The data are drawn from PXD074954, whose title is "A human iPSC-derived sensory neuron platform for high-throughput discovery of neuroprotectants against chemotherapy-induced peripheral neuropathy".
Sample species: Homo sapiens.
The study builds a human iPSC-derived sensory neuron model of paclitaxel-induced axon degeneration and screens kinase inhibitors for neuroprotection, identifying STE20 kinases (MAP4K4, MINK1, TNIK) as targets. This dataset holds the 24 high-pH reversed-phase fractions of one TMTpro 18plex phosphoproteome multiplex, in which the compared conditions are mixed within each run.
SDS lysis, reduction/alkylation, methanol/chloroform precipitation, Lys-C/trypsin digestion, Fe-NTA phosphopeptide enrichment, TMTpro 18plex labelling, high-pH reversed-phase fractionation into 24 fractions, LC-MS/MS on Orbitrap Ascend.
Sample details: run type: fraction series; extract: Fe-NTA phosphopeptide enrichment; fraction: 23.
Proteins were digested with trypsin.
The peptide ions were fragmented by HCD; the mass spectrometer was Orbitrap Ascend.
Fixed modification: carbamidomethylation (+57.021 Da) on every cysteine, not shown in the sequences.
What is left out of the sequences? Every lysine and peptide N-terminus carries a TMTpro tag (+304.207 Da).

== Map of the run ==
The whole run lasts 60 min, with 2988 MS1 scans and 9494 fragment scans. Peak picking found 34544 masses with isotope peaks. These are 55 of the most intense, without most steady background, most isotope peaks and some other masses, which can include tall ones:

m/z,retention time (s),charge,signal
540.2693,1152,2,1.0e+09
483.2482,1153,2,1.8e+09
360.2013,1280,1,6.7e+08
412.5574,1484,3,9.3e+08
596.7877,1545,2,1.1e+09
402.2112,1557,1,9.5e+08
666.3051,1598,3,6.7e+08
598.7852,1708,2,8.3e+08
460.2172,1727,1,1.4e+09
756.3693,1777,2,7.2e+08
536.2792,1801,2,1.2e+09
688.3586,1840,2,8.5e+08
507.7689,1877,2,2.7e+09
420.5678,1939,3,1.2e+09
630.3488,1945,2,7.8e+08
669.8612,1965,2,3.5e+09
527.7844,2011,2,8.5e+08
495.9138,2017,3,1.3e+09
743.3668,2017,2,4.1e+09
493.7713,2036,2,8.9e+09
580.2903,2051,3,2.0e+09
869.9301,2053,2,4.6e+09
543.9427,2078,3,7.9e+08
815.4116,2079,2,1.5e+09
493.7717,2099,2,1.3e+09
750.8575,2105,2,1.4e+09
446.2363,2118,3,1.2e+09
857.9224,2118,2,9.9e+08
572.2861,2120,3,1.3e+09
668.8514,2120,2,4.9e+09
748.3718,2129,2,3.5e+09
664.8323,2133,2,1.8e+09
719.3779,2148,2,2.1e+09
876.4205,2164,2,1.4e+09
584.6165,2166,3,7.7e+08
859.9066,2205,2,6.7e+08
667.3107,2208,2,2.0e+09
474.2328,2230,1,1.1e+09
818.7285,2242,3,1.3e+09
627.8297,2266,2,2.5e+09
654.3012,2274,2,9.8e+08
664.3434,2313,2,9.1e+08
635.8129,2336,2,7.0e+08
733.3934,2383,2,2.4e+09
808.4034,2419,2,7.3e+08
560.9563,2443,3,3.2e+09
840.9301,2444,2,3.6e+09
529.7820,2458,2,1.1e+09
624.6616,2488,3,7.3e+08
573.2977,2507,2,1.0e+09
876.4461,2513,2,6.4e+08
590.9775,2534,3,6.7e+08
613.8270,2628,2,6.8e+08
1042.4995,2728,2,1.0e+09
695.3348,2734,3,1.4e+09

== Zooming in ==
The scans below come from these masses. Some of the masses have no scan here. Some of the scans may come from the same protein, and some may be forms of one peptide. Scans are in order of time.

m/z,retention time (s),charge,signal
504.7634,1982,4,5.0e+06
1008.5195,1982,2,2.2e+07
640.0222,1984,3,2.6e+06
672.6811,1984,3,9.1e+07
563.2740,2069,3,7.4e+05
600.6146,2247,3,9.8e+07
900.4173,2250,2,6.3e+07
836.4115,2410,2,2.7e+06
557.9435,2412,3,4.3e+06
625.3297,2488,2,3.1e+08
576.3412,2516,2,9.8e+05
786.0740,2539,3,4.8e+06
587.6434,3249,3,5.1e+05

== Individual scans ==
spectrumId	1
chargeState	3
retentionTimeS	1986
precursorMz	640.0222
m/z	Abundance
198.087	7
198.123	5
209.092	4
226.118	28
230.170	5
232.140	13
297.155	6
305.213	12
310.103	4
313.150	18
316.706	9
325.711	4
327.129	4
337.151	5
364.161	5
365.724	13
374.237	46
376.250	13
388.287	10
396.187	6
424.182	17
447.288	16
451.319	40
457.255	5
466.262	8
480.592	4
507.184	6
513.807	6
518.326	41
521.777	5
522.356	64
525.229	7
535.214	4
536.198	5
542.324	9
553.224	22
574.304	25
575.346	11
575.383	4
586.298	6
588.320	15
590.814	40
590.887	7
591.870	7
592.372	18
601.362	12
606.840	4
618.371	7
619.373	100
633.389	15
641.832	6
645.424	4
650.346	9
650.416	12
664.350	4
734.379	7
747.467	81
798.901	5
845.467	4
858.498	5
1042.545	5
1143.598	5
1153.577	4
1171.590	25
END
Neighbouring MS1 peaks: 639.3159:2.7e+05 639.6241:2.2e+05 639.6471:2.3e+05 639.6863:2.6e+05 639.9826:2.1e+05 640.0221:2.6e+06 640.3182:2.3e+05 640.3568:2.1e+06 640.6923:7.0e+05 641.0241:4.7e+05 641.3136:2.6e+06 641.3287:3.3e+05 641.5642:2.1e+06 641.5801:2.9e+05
Peaks accounted for: [(198.087, "internal-S[-18.0106]Q"), (198.123, "internal-PQ-CO"), (226.118, "internal-PQ"), (297.155, "internal-PQA"), (305.213, "whole tag"), (325.711, "y3 2+"), (327.129, "internal-ES[-18.0106]Q"), (365.724, "y4-NH3 2+"), (374.237, "y4 2+"), (376.250, "b1"), (424.182, "internal-PES[-18.0106]Q"), (447.288, "b2"), (451.319, "y1"), (518.326, "b3"), (522.356, "y2"), (553.224, "internal-PES[-18.0106]QE"), (601.362, "b4-H2O"), (619.373, "b4"), (633.389, "y3-NH3"), (641.832, "y9-NH3 2+"), (650.346, "y9 2+"), (650.416, "y3"), (747.467, "y4"), (845.467, "b6"), (858.498, "y5-H2O"), (1042.545, "b8"), (1143.598, "a9"), (1153.577, "b9-H2O"), (1171.590, "b9")]
Interpretation: AAATPES[-18.0106]QEPQAK
Match confidence: highly likely, 85%
Alternatives: nothing close

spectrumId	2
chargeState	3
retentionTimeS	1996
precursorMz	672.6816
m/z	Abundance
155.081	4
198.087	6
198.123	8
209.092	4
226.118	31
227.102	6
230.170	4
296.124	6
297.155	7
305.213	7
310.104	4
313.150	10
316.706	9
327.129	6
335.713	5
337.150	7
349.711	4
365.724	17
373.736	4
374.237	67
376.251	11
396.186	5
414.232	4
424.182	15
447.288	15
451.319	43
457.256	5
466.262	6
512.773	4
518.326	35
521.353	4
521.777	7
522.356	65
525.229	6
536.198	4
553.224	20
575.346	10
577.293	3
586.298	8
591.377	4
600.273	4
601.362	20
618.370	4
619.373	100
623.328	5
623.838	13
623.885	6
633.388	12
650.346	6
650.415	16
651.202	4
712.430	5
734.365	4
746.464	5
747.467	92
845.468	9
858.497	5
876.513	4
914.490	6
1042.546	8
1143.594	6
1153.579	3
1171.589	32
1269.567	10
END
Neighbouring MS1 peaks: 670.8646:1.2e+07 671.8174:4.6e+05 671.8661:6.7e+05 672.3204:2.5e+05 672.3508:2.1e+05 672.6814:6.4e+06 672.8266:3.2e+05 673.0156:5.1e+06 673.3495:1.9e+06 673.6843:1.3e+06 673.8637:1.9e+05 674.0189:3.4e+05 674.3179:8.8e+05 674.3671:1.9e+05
Against scan 1, this peptide measures about 97.98 Da heavier. Recurring here: scan 1's b3, b4, b6, y1, y2, y3, y4 and y4 2+. Moved by the same mass: that scan's b9 to 1269.567.
Peaks accounted for: [(198.123, "internal-PQ-CO"), (209.092, "internal-PE-H2O"), (226.118, "internal-PQ"), (227.102, "internal-PE"), (297.155, "internal-PQA"), (305.213, "whole tag"), (365.724, "y4-NH3 2+"), (374.237, "y4 2+"), (376.251, "b1"), (447.288, "b2"), (451.319, "y1"), (518.326, "b3"), (522.356, "y2"), (591.377, "a4"), (601.362, "b4-H2O"), (619.373, "b4"), (633.388, "y3-NH3"), (650.346, "y9-H3PO4 2+"), (650.415, "y3"), (651.202, "internal-PES[+79.9663]QE"), (747.467, "y4"), (845.468, "b6"), (858.497, "y5-H2O"), (876.513, "y5"), (914.490, "b7-H3PO4"), (1042.546, "b8-H3PO4"), (1269.567, "b9")]
Interpretation: AAATPES[+79.9663]QEPQAK
Match confidence: highly likely, 95%
Alternatives: nothing close

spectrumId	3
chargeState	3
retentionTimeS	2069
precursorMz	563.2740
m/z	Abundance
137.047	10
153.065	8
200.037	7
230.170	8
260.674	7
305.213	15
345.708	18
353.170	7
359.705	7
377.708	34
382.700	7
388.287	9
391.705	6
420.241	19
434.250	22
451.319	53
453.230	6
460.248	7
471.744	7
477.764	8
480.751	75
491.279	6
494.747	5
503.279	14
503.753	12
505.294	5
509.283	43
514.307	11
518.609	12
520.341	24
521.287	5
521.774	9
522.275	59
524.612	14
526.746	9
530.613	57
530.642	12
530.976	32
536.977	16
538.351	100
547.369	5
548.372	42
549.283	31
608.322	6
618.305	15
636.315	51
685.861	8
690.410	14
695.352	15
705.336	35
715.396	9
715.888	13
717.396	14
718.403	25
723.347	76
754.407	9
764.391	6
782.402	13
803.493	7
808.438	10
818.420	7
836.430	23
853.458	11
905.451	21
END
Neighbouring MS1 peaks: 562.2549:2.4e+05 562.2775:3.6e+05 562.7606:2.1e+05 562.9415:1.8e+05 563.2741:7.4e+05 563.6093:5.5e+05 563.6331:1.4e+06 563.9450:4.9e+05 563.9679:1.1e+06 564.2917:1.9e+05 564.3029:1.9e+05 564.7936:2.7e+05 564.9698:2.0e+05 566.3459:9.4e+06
Peaks accounted for: [(260.674, "y2-H2O 2+"), (305.213, "whole tag"), (377.708, "y4-H3PO4 2+"), (420.241, "b1"), (434.250, "y5-H3PO4 2+"), (451.319, "y1"), (477.764, "y6-H3PO4 2+"), (520.341, "y2-H2O"), (521.287, "a2"), (530.613, "parent-H3PO4 3+"), (538.351, "y2"), (549.283, "b2"), (608.322, "a3"), (618.305, "b3-H2O"), (636.315, "b3"), (695.352, "a4"), (705.336, "b4-H2O"), (723.347, "b4"), (754.407, "y4-H3PO4"), (808.438, "a5"), (818.420, "b5-H2O"), (836.430, "b5"), (905.451, "b6-H3PO4")]
Interpretation: DESSLS[+79.9663]M[+15.9949]SK
Match confidence: highly likely, 95%
Alternatives: nothing close

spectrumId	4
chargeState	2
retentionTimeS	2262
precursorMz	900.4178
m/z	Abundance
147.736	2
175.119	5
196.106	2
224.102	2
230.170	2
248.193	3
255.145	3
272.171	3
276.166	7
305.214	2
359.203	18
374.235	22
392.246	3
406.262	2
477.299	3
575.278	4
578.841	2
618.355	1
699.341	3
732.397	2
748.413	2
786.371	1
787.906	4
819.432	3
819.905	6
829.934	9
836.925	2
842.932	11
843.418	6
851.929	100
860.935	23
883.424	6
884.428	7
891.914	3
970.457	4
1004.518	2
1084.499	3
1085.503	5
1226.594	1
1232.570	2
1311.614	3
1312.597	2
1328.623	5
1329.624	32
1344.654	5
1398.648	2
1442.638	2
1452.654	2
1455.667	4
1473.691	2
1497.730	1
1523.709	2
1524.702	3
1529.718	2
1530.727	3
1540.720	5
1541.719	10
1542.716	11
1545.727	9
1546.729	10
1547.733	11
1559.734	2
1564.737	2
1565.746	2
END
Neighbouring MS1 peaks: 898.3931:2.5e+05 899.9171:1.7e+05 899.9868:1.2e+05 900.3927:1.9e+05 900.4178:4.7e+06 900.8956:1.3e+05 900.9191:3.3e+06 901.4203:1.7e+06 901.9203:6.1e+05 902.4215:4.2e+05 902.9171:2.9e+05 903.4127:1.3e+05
Peaks accounted for: [(175.119, "y1"), (255.145, "y2-NH3"), (272.171, "y2"), (305.214, "whole tag"), (359.203, "y3"), (618.355, "b3-H3PO4"), (699.341, "y6"), (732.397, "b4-H3PO4"), (786.371, "y7"), (819.432, "b5-H3PO4"), (883.424, "y8"), (884.428, "y8 13C"), (970.457, "y9"), (1084.499, "y10"), (1328.623, "y12")]
Interpretation: S[+79.9663]PFNSPSPQDSPR
Match confidence: almost certain, 99%
Alternatives: nothing close

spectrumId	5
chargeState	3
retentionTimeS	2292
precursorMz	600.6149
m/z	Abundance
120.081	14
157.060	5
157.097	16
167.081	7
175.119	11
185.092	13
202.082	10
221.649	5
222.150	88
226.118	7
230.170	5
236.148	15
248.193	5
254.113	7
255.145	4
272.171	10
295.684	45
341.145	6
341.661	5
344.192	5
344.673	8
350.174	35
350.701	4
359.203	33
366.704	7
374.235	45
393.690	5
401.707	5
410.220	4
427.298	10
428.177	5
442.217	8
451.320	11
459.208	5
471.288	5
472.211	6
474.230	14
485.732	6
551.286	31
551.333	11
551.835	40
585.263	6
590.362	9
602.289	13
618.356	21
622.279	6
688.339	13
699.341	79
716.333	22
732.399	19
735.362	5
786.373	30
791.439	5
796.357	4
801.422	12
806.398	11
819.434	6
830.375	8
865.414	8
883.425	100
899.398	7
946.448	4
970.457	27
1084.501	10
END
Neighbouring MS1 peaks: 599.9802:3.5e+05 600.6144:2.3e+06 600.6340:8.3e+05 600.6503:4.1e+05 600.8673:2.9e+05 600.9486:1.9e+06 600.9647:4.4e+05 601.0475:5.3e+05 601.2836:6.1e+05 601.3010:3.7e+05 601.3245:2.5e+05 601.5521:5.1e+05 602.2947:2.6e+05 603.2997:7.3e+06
Same neutral mass as scan 4, in a different charge state and at about the same time. The peaks in common include that scan's y1, y2, y3, y6, y7, y8, y9 and y10.
Peaks accounted for: [(120.081, "imm F"), (157.097, "internal-SP-CO"), (167.081, "internal-SP-H2O"), (175.119, "y1"), (185.092, "internal-SP"), (202.082, "internal-NS"), (226.118, "internal-PQ"), (255.145, "y2-NH3"), (272.171, "y2"), (341.145, "internal-PQD"), (341.661, "y6-NH3 2+"), (350.174, "y6 2+"), (359.203, "y3"), (393.690, "y7 2+"), (428.177, "internal-SPQD"), (442.217, "y8 2+"), (471.288, "b2-H3PO4"), (472.211, "b1"), (474.230, "y4"), (485.732, "y9 2+"), (585.263, "y5-NH3"), (602.289, "y5"), (618.356, "b3-H3PO4"), (688.339, "a3"), (699.341, "y6"), (716.333, "b3"), (732.399, "b4-H3PO4"), (786.373, "y7"), (819.434, "b5-H3PO4"), (830.375, "b4"), (865.414, "y8-H2O"), (883.425, "y8"), (899.398, "b5-H2O"), (970.457, "y9"), (1084.501, "y10")]
Interpretation: S[+79.9663]PFNSPSPQDSPR
Match confidence: almost certain, 99%
Alternatives: nothing close

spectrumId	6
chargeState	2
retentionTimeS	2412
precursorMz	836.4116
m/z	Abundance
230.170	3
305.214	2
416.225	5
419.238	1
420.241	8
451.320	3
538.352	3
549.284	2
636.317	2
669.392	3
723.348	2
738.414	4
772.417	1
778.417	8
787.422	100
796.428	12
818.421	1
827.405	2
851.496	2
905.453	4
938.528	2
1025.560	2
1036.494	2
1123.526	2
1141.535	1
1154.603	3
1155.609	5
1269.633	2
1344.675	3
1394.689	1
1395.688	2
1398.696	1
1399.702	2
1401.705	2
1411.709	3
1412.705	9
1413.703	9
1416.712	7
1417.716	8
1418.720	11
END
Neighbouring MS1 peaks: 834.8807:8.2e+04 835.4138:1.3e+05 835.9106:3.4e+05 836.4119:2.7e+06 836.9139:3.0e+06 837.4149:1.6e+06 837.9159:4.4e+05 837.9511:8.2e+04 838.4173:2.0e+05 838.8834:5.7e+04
Compared with scan 3, this peptide measures about 15.99 Da lighter. The peaks in common include that scan's b1, b2, b3, b4, y1 and y2.
Peaks accounted for: [(305.214, "whole tag"), (420.241, "b1"), (451.320, "y1"), (538.352, "y2"), (549.284, "b2"), (636.317, "b3"), (669.392, "y3"), (723.348, "b4"), (738.414, "y4-H3PO4"), (787.422, "parent-H3PO4 2+"), (818.421, "b5-H2O"), (827.405, "parent-H2O 2+"), (851.496, "y5-H3PO4"), (905.453, "b6-H3PO4"), (938.528, "y6-H3PO4"), (1025.560, "y7-H3PO4"), (1154.603, "y8-H3PO4")]
Interpretation: DESSLS[+79.9663]MSK
Match confidence: almost certain, 98%
Alternatives: nothing close

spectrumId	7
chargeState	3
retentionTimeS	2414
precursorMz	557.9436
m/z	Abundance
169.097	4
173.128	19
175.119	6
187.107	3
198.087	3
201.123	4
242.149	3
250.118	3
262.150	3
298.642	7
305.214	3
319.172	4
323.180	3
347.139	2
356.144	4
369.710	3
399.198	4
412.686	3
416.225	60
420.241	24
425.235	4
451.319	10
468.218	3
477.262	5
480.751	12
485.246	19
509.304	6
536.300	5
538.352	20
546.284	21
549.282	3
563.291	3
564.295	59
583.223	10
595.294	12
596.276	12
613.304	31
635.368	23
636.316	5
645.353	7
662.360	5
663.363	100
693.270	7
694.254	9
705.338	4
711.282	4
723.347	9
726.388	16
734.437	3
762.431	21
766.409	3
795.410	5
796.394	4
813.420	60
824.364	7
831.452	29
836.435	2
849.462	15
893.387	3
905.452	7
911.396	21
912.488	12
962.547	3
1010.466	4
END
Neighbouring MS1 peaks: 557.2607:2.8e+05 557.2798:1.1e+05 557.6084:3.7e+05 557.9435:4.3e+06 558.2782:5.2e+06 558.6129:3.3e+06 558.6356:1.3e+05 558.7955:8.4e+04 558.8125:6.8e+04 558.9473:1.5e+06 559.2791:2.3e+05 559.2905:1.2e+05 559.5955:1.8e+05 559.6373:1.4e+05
The same neutral mass as scan 6, at another charge and at about the same time. The peaks in common include scan 6's b1, b2, b3, b4, y1 and y2.
Peaks accounted for: [(305.214, "whole tag"), (369.710, "y4-H3PO4 2+"), (420.241, "b1"), (451.319, "y1"), (538.352, "y2"), (549.282, "b2"), (636.316, "b3"), (705.338, "b4-H2O"), (723.347, "b4"), (836.435, "b5"), (905.452, "b6-H3PO4")]
Interpretation: DESSLS[+79.9663]MSK
Match confidence: highly likely, 90%
Alternatives: nothing close

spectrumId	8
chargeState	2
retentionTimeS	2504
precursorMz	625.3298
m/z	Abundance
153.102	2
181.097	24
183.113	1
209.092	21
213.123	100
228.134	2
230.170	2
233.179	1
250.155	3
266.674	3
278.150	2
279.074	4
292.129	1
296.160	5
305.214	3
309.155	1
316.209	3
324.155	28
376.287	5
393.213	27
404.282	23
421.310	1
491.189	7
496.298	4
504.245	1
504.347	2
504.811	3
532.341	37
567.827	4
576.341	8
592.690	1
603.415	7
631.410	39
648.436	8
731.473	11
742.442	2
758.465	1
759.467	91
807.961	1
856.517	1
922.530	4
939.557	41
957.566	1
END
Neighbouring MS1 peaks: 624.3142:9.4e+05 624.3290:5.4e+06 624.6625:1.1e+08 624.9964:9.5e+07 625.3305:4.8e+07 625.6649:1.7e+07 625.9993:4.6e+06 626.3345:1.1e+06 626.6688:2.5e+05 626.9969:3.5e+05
Peaks accounted for: [(213.123, "y2"), (228.134, "internal-QV"), (279.074, "internal-PT[+79.9663]"), (296.160, "y3-H3PO4"), (305.214, "whole tag"), (376.287, "a1"), (393.213, "y4-H3PO4"), (404.282, "b1"), (491.189, "y4"), (504.347, "a2"), (532.341, "b2"), (576.341, "parent-H3PO4 2+"), (603.415, "a3"), (631.410, "b3"), (731.473, "a4"), (742.442, "b4-NH3"), (759.467, "b4"), (856.517, "b5"), (939.557, "b6-H3PO4")]
Interpretation: VQVQPT[+79.9663]PP
Match confidence: almost certain, 99%
Alternatives: nothing close

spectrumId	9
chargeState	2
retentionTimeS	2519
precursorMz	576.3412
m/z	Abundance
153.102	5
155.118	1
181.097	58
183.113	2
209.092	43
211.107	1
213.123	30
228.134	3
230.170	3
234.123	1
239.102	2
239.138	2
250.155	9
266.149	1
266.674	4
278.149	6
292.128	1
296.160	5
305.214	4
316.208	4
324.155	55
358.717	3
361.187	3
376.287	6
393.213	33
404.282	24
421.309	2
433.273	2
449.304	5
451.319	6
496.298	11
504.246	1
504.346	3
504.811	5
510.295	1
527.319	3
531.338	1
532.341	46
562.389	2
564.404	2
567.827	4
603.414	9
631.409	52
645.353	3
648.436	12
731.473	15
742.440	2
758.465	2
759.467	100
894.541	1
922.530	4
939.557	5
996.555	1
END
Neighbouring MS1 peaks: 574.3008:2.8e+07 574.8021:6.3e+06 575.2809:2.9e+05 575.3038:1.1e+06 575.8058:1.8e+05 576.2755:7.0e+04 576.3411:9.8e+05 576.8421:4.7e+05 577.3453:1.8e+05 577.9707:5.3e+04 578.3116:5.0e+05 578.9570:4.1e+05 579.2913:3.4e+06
Against scan 8, this peptide measures about 97.98 Da lighter. Shared peaks include scan 8's b1, b2, b3, b4 and y2. Shifted by that mass: that scan's y4 to 393.213.
Peaks accounted for: [(153.102, "internal-PT[-18.0106]-CO"), (181.097, "internal-PT[-18.0106]"), (213.123, "y2"), (228.134, "internal-QV"), (278.149, "y3-H2O"), (296.160, "y3"), (305.214, "whole tag"), (376.287, "a1"), (393.213, "y4"), (404.282, "b1"), (504.246, "y5-NH3"), (504.346, "a2"), (532.341, "b2"), (567.827, "parent-NH3 2+"), (603.414, "a3"), (631.409, "b3"), (731.473, "a4"), (742.440, "b4-NH3"), (759.467, "b4"), (922.530, "b6-NH3"), (939.557, "b6")]
Interpretation: VQVQPT[-18.0106]PP
Match confidence: highly likely, 90%
Alternatives: nothing close

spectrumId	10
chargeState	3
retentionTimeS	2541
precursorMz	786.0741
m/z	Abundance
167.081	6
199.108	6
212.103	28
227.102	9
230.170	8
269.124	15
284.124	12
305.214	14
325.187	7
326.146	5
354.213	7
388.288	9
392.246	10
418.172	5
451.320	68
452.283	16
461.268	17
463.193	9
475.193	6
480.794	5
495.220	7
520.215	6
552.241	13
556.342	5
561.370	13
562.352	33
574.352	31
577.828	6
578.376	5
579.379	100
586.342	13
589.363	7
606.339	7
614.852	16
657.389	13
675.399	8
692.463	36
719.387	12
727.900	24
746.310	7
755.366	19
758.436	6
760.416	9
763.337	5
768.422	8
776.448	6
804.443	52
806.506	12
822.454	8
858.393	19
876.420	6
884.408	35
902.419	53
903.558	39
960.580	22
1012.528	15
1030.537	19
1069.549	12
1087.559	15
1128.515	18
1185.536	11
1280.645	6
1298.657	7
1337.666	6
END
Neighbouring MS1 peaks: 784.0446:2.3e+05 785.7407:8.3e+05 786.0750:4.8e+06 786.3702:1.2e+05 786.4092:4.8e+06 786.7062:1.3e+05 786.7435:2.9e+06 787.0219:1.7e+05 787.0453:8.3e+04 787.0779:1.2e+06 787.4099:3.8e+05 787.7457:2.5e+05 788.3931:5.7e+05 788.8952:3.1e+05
Peaks accounted for: [(199.108, "internal-EP-CO"), (212.103, "internal-PN"), (227.102, "internal-EP"), (269.124, "internal-GPN"), (284.124, "internal-PEG"), (305.214, "whole tag"), (325.187, "internal-PNI"), (326.146, "internal-GPNG"), (392.246, "b1"), (451.320, "y1"), (452.283, "y5 2+"), (461.268, "b2-H3PO4"), (480.794, "y6 2+"), (495.220, "internal-PEGPN"), (552.241, "internal-PEGPNG"), (561.370, "y2-H2O"), (562.352, "y2-NH3"), (574.352, "b3-H3PO4"), (577.828, "y8-NH3 2+"), (579.379, "y2"), (586.342, "y8 2+"), (606.339, "y9-NH3 2+"), (614.852, "y9 2+"), (675.399, "b4-H3PO4"), (692.463, "y3"), (719.387, "y11-NH3 2+"), (727.900, "y11 2+"), (755.366, "b4-H2O"), (804.443, "b5-H3PO4"), (806.506, "y4"), (884.408, "b5-H2O"), (902.419, "b5"), (903.558, "y5"), (960.580, "y6"), (1030.537, "b7-H3PO4"), (1087.559, "b8-H3PO4"), (1128.515, "b7"), (1185.536, "b8"), (1298.657, "b10-H3PO4")]
Interpretation: SS[+79.9663]ITEPEGPNGPNIQK
Match confidence: almost certain, 98%
Alternatives: nothing close

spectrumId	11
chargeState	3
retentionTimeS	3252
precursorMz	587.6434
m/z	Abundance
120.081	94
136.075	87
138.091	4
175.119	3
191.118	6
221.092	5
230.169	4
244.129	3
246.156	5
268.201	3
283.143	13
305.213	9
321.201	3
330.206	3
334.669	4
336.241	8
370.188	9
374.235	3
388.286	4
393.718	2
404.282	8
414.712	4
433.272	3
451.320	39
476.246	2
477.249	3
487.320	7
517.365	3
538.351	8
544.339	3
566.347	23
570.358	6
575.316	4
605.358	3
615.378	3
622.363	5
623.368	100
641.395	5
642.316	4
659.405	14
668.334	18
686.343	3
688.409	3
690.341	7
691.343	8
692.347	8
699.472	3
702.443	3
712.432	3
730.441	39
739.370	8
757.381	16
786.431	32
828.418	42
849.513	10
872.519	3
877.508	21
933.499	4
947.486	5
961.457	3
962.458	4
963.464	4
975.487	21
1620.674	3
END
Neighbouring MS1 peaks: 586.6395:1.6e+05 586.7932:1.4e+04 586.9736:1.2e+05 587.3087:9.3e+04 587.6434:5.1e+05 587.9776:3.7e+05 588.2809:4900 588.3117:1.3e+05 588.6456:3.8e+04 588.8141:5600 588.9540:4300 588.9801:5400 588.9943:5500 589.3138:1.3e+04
Peaks accounted for: [(120.081, "imm F"), (136.075, "imm Y"), (221.092, "internal-YG"), (244.129, "internal-TAA"), (305.213, "whole tag"), (393.718, "y4 2+"), (451.320, "y1"), (487.320, "b2-H3PO4"), (566.347, "y2"), (605.358, "y3-H2O"), (623.368, "y3"), (659.405, "b4-H3PO4"), (668.334, "b3-H2O"), (686.343, "b3"), (730.441, "b5-H3PO4"), (739.370, "b4-H2O"), (757.381, "b4"), (786.431, "y4"), (828.418, "b5"), (877.508, "b6-H3PO4"), (933.499, "y5"), (947.486, "a6"), (975.487, "b6")]
Interpretation: S[+79.9663]LTAAFYGDK
Match confidence: almost certain, 99%
Alternatives: nothing close

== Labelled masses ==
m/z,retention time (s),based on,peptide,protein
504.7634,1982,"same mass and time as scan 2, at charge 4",AAATPES[+79.9663]QEPQAK,MARCKSL1
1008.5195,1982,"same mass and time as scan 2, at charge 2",AAATPES[+79.9663]QEPQAK,MARCKSL1
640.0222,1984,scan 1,AAATPES[-18.0106]QEPQAK,MARCKSL1
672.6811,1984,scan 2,AAATPES[+79.9663]QEPQAK,MARCKSL1
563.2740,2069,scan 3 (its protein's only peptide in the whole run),DESSLS[+79.9663]M[+15.9949]SK,OSBPL8 (rests on one peptide)
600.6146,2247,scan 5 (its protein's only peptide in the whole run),S[+79.9663]PFNSPSPQDSPR,NFIC (rests on one peptide)
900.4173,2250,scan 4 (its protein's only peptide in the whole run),S[+79.9663]PFNSPSPQDSPR,NFIC (rests on one peptide)
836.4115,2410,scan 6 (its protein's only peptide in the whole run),DESSLS[+79.9663]MSK,OSBPL8 (rests on one peptide)
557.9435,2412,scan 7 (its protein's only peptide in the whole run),DESSLS[+79.9663]MSK,OSBPL8 (rests on one peptide)
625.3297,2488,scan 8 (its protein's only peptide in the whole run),VQVQPT[+79.9663]PP,SMIM5 (rests on one peptide)
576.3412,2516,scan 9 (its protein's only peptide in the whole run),VQVQPT[-18.0106]PP,SMIM5 (rests on one peptide)
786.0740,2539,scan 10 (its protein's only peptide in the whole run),SS[+79.9663]ITEPEGPNGPNIQK,TP53BP2 (rests on one peptide)
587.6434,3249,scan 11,S[+79.9663]LTAAFYGDK,BLTP1